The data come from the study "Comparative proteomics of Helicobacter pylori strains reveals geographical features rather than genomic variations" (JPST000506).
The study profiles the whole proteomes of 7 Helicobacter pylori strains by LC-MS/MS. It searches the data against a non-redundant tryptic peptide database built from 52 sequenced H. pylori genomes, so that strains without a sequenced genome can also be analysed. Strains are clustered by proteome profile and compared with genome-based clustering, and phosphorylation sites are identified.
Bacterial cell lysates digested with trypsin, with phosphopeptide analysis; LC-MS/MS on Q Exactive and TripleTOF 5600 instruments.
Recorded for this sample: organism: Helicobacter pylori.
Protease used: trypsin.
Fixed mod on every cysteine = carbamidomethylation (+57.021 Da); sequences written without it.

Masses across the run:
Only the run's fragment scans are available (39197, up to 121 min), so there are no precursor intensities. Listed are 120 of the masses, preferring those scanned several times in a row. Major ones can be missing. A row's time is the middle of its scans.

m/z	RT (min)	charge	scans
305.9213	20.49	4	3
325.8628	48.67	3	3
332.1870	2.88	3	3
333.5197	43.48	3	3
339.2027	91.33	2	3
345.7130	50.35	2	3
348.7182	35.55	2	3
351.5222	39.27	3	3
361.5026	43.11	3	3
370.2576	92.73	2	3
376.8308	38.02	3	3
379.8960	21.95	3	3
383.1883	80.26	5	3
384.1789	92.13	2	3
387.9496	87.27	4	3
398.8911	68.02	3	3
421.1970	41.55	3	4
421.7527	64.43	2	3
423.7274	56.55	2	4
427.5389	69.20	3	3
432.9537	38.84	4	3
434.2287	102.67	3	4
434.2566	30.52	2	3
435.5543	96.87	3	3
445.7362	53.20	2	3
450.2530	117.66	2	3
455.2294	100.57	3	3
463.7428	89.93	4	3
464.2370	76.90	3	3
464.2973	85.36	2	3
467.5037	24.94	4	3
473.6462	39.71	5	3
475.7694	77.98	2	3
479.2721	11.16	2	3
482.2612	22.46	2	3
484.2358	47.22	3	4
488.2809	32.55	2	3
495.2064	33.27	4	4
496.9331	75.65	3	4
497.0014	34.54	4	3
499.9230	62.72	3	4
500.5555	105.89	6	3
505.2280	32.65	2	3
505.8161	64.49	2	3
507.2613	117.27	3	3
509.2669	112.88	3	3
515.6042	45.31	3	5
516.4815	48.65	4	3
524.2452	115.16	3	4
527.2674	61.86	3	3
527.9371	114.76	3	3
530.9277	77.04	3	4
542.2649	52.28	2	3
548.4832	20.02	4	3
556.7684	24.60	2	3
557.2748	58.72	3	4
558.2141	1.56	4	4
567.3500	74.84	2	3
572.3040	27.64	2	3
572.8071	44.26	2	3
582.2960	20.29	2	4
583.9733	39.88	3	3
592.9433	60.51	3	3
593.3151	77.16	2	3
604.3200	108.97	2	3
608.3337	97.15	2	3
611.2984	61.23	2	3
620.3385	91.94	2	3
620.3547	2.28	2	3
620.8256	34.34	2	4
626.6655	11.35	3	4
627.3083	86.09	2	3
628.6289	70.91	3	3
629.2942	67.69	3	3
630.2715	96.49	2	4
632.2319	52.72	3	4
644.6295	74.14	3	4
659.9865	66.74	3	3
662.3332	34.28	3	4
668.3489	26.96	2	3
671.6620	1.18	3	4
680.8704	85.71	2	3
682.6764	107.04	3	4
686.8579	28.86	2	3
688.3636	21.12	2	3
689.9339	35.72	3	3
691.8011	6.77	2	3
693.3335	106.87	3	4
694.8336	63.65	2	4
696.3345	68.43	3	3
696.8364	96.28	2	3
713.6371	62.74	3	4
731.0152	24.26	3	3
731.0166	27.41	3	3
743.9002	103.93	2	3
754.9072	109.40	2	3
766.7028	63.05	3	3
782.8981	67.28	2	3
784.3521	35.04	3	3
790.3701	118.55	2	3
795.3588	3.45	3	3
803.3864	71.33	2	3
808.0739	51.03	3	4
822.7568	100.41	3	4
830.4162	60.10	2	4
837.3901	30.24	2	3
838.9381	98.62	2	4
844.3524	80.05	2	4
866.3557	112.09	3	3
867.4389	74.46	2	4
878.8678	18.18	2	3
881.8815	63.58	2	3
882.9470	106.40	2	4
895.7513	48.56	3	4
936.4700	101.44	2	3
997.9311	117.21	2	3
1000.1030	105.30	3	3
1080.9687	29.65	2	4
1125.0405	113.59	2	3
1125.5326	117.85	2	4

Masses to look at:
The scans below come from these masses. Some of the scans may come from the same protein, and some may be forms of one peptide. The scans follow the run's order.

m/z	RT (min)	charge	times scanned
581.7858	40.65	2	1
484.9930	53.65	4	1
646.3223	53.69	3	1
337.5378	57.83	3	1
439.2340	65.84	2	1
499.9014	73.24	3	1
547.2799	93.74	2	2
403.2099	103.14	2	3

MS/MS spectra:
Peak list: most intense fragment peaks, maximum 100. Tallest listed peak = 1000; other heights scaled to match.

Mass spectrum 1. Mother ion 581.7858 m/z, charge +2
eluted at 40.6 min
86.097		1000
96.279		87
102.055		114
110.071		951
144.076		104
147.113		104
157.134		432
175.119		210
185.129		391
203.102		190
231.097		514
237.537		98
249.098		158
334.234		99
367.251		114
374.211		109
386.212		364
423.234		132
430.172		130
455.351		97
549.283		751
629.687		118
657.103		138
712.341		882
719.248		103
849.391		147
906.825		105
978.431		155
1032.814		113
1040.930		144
Possible peptides:
1. ALEHYYPNR (99%)
Protein: UDP-glucose 4-epimerase (AM496_02940, A0ABD4B601)
Fragment assignments:
175.119: y(1) +R
386.212: y(3) +PN
549.283: y(4) +Y
712.341: y(5) +Y
849.391: y(6) +H
978.431: y(7) +E
185.129: b(2) +AL
157.134: a(2)
430.172: internal-EHY
86.097: L/I immonium
102.055: E immonium
110.071: H immonium

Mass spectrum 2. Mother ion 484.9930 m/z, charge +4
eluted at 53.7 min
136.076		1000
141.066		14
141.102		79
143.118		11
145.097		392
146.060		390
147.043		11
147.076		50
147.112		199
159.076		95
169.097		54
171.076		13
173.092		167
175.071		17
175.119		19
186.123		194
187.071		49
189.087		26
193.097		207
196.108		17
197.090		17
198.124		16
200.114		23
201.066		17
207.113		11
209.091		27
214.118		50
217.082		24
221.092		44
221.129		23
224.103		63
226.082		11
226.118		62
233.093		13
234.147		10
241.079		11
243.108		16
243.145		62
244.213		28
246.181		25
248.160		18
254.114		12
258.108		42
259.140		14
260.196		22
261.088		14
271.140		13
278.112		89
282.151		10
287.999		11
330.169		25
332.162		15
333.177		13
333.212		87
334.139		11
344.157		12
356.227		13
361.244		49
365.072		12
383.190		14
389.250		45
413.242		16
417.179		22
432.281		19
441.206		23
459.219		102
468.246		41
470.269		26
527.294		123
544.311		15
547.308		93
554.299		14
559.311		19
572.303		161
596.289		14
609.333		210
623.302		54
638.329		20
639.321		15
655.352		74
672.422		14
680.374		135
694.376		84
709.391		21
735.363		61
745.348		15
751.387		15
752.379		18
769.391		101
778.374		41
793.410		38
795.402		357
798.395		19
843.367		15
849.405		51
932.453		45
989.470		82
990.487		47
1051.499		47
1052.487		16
Possible peptides:
1. NKSEIYNVGYNQGHSVK (99%)
Protein: UDP-glucose 4-epimerase (AM496_02940, A0ABD4B601)
Fragment assignments:
147.112: y(1) +K
246.181: y(2) +V
333.212: y(3) +S
470.269: y(4) +H
527.294: y(5) +G
655.352: y(6) +Q
769.391: y(7) +N
932.453: y(8) +Y
989.470: y(9) +G
243.145: b(2) +NK
459.219: b(4) +SE
572.303: b(5) +I
735.363: b(6) +Y
849.405: b(7) +N
638.329: y(6)-17
751.387: y(7)-18
752.379: y(7)-17
226.118: b(2)-17
441.206: b(4)-18
554.299: b(5)-18
544.311: a(5)
186.123: internal-NV-28
189.087: internal-SE-28
193.097: internal-GY-28
214.118: internal-NV
217.082: internal-SE
221.092: internal-GY
243.108: internal-NQ
271.140: internal-NVG
278.112: internal-YN
136.076: Y immonium

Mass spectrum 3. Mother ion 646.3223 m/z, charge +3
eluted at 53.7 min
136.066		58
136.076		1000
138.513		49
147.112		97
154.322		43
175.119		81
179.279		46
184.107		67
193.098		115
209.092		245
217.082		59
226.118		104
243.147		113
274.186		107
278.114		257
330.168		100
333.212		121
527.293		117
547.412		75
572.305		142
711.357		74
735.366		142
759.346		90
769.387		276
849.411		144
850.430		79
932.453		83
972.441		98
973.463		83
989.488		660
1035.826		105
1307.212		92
The same neutral mass as scan 2, at another charge and at about the same time. The peaks in common include scan 2's b(6), b(7), y(1), y(3), y(5), y(7), y(8) and y(9).
Possible peptides:
1. NKSEIYNVGYNQGHSVK (99%)
Protein: UDP-glucose 4-epimerase (AM496_02940, A0ABD4B601)
Fragment assignments:
147.112: y(1) +K
333.212: y(3) +SV
527.293: y(5) +GH
769.387: y(7) +NQ
932.453: y(8) +Y
989.488: y(9) +G
243.147: b(2) +NK
572.305: b(5) +SEI
735.366: b(6) +Y
849.411: b(7) +N
972.441: y(9)-17
226.118: b(2)-17
217.082: internal-SE
278.114: internal-YN
330.168: internal-SEI
136.076: Y immonium

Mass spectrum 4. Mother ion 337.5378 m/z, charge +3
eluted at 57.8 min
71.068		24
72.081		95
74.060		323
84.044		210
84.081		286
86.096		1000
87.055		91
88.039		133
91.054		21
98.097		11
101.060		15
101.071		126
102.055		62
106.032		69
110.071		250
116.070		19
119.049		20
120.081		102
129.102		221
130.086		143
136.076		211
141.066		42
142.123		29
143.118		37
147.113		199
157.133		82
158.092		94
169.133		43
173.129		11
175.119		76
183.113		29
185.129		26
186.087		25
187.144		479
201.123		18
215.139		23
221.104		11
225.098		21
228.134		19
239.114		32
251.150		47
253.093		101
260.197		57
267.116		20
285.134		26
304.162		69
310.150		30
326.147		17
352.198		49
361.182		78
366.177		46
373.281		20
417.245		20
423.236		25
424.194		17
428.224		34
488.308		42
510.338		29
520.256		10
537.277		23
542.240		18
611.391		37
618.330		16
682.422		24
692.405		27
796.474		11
Possible peptides:
1. TLNATHLIK (99%)
Protein: UDP-glucose 4-epimerase (AM496_02940, A0ABD4B601)
Fragment assignments:
147.113: y(1) +K
74.060: y(1)^2
260.197: y(2) +I
373.281: y(3) +L
187.144: y(3)^2
510.338: y(4) +H
611.391: y(5) +T
682.422: y(6) +A
796.474: y(7) +N
215.139: b(2) +TL
129.102: y(1)-18
130.086: y(1)-17
158.092: internal-NA-28
186.087: internal-NA
221.104: internal-TH-18
228.134: internal-LN
239.114: internal-TH
251.150: internal-HL
310.150: internal-ATH
352.198: internal-THL
423.236: internal-ATHL
424.194: internal-NATH
84.081: K-17 immonium
86.096: L/I immonium
87.055: N immonium
110.071: H immonium

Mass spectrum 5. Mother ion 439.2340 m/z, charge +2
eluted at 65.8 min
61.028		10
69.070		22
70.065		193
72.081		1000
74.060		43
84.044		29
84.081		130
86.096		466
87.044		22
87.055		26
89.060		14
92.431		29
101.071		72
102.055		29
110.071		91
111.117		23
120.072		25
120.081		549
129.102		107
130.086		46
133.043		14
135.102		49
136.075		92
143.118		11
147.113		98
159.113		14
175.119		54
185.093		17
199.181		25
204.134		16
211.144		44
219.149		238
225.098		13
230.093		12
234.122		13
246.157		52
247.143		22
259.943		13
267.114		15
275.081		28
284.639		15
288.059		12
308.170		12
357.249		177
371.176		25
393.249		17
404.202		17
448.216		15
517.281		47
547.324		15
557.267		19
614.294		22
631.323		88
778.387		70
Possible peptides:
1. VFNCPLK (98%)
Protein: Uracil-DNA glycosylase (HGK51_03190, A0ABD7CF24)
Fragment assignments:
147.113: y(1) +K
357.249: y(3) +PL
517.281: y(4) +C
631.323: y(5) +N
778.387: y(6) +F
247.143: b(2) +VF
129.102: y(1)-18
130.086: y(1)-17
614.294: y(5)-17
219.149: a(2)
211.144: internal-PL
275.081: internal-NC
371.176: internal-CPL
70.065: P immonium
72.081: V immonium
84.081: K-17 immonium
86.096: L/I immonium
87.055: N immonium
120.081: F immonium
133.043: C(cam) immonium

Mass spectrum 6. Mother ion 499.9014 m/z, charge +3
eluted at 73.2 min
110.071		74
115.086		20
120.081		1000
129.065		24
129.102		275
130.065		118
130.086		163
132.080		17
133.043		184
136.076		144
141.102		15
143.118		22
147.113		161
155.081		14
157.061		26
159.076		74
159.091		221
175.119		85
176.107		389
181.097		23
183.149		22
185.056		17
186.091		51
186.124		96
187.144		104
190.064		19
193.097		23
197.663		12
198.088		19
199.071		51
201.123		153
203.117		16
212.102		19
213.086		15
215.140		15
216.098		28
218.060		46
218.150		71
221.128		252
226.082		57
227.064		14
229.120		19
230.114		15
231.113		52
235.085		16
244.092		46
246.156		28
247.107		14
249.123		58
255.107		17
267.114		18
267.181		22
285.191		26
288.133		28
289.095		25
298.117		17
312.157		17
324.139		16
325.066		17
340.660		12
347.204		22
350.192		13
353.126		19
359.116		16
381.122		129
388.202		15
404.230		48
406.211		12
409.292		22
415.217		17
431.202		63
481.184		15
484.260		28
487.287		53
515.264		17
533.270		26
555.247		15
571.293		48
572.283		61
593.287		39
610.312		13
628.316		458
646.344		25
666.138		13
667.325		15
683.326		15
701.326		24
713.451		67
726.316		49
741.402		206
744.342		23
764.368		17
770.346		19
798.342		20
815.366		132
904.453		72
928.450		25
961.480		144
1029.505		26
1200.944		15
Possible peptides:
1. FTGACGYIGSHTAR (99%)
Protein: UDP-glucose 4-epimerase (AM496_02940, A0ABD4B601)
Fragment assignments:
175.119: y(1) +R
246.156: y(2) +A
347.204: y(3) +T
484.260: y(4) +H
571.293: y(5) +S
628.316: y(6) +G
741.402: y(7) +I
904.453: y(8) +Y
961.480: y(9) +G
249.123: b(2) +FT
610.312: y(6)-18
231.113: b(2)-18
288.133: b(3)-18
221.128: a(2)
129.065: internal-GA
159.076: internal-TG
190.064: internal-CG-28
212.102: internal-TGA-18
218.060: internal-CG
230.114: internal-TGA
289.095: internal-GAC
381.122: internal-CGY
110.071: H immonium
120.081: F immonium
133.043: C(cam) immonium
136.076: Y immonium

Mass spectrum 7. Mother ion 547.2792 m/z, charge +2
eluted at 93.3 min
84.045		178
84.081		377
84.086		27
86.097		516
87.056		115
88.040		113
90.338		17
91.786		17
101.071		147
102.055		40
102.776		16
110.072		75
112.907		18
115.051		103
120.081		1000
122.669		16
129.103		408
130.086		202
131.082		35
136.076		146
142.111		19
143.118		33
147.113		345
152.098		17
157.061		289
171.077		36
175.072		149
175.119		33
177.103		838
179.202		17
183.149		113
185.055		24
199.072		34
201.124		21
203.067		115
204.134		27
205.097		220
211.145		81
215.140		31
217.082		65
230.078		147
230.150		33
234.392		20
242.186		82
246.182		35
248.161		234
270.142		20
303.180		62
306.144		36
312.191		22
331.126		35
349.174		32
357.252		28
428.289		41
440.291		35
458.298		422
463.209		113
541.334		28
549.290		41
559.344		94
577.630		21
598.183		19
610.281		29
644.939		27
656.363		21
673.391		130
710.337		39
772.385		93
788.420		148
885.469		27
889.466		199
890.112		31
Possible peptides:
1. GFTDNTPLTK (99%)
Protein: a variant or close relative of Motility protein B (motB, P56427)
Fragment assignments:
147.113: y(1) +K
248.161: y(2) +T
458.298: y(4) +PL
559.344: y(5) +T
673.391: y(6) +N
788.420: y(7) +D
889.466: y(8) +T
205.097: b(2) +GF
306.144: b(3) +T
129.103: y(1)-18
130.086: y(1)-17
230.150: y(2)-18
440.291: y(4)-18
541.334: y(5)-18
656.363: y(6)-17
177.103: a(2)
183.149: internal-PL-28
199.072: internal-TD-18
211.145: internal-PL
215.140: internal-LT
217.082: internal-TD
230.078: internal-DN
312.191: internal-TPL
331.126: internal-TDN
84.081: K-17 immonium
86.097: L/I immonium
87.056: N immonium
88.040: D immonium
120.081: F immonium

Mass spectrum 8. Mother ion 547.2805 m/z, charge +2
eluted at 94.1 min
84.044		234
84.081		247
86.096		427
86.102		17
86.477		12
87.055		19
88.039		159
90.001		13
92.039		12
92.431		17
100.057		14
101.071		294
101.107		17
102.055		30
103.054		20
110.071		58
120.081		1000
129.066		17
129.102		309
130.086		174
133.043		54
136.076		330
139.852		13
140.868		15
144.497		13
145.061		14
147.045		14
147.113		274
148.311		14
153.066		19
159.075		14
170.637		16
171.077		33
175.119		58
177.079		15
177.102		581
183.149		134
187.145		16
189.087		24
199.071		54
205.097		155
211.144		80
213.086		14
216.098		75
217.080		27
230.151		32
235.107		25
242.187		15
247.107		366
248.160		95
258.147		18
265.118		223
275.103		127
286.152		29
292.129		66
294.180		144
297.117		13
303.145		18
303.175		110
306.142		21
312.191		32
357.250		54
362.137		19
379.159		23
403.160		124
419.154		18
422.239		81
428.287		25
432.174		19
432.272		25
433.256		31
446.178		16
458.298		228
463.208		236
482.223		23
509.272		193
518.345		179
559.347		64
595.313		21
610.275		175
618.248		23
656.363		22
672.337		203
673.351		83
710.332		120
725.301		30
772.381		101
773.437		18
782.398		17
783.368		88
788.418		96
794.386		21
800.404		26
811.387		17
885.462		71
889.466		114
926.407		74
Same precursor as scan 7. Recurring here: that scan's b(2), b(3), y(1), y(2), y(4), y(5), y(7) and y(8).
Possible peptides:
1. GFTDNTPLTK (99%)
Protein: a variant or close relative of Motility protein B (motB, P56427)
Fragment assignments:
147.113: y(1) +K
248.160: y(2) +T
458.298: y(4) +PL
559.347: y(5) +T
788.418: y(7) +DN
889.466: y(8) +T
205.097: b(2) +GF
306.142: b(3) +T
129.102: y(1)-18
130.086: y(1)-17
230.151: y(2)-18
656.363: y(6)-17
403.160: b(4)-18
618.248: b(6)-18
177.102: a(2)
294.180: internal-TPL-18
312.191: internal-TPL
432.174: internal-TDNT
84.081: K-17 immonium
86.096: L/I immonium
87.055: N immonium
88.039: D immonium
101.107: K immonium
120.081: F immonium

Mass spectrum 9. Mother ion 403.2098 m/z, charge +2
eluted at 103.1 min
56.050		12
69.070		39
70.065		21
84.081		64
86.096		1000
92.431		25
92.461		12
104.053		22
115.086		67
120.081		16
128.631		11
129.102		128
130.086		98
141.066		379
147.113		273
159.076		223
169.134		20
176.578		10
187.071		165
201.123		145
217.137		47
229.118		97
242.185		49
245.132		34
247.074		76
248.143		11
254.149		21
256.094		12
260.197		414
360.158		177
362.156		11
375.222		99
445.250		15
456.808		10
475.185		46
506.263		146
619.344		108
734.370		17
Possible peptides:
1. ADIMDIK (99%)
Protein: Large ribosomal subunit protein uL23 (rplW, P66119)
Fragment assignments:
147.113: y(1) +K
260.197: y(2) +I
375.222: y(3) +D
506.263: y(4) +M
619.344: y(5) +I
734.370: y(6) +D
187.071: b(2) +AD
129.102: y(1)-18
130.086: y(1)-17
242.185: y(2)-18
159.076: a(2)
201.123: internal-DI-28
217.137: internal-IM-28
229.118: internal-DI
245.132: internal-IM
247.074: internal-MD
360.158: internal-DIM
475.185: internal-DIMD
84.081: K-17 immonium
86.096: L/I immonium
104.053: M immonium

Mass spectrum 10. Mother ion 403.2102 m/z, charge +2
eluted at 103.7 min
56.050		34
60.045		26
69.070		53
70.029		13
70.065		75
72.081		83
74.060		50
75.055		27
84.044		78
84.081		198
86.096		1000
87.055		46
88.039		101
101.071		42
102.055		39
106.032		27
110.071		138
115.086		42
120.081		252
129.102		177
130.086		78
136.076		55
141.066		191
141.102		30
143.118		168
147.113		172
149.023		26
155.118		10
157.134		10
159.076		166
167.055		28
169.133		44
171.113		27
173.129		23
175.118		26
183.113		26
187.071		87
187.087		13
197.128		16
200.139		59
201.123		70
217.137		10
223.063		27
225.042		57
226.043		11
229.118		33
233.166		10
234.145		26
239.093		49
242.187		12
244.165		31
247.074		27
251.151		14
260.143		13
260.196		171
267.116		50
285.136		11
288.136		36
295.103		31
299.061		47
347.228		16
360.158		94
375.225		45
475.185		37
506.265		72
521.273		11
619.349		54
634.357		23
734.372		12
The same precursor as scan 9. The peaks in common include scan 9's b(2), y(1), y(2), y(3), y(4), y(5) and y(6).
Possible peptides:
1. ADIMDIK (99%)
Protein: Large ribosomal subunit protein uL23 (rplW, P66119)
Fragment assignments:
147.113: y(1) +K
260.196: y(2) +I
375.225: y(3) +D
506.265: y(4) +M
619.349: y(5) +I
734.372: y(6) +D
187.071: b(2) +AD
129.102: y(1)-18
130.086: y(1)-17
242.187: y(2)-18
159.076: a(2)
360.158: internal-DIM
475.185: internal-DIMD
84.081: K-17 immonium
86.096: L/I immonium
88.039: D immonium

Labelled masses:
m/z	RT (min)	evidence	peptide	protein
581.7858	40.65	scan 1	ALEHYYPNR	UDP-glucose 4-epimerase (A0ABD4B601)
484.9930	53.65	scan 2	NKSEIYNVGYNQGHSVK	UDP-glucose 4-epimerase (A0ABD4B601)
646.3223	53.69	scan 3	NKSEIYNVGYNQGHSVK	UDP-glucose 4-epimerase (A0ABD4B601)
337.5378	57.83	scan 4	TLNATHLIK	UDP-glucose 4-epimerase (A0ABD4B601)
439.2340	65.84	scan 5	VFNCPLK	Uracil-DNA glycosylase (A0ABD7CF24)
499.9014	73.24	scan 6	FTGACGYIGSHTAR	UDP-glucose 4-epimerase (A0ABD4B601)
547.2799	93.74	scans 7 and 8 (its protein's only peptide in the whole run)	GFTDNTPLTK	a variant or close relative of motB (rests on one peptide)
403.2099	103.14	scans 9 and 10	ADIMDIK	rplW

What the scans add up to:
- Scans 1, 2, 3, 4 and 6: 4 peptides of UDP-glucose 4-epimerase (AM496_02940, A0ABD4B601). These scans cover residues 5-18, 44-52, 201-209 and 261-277 of its 344 residues.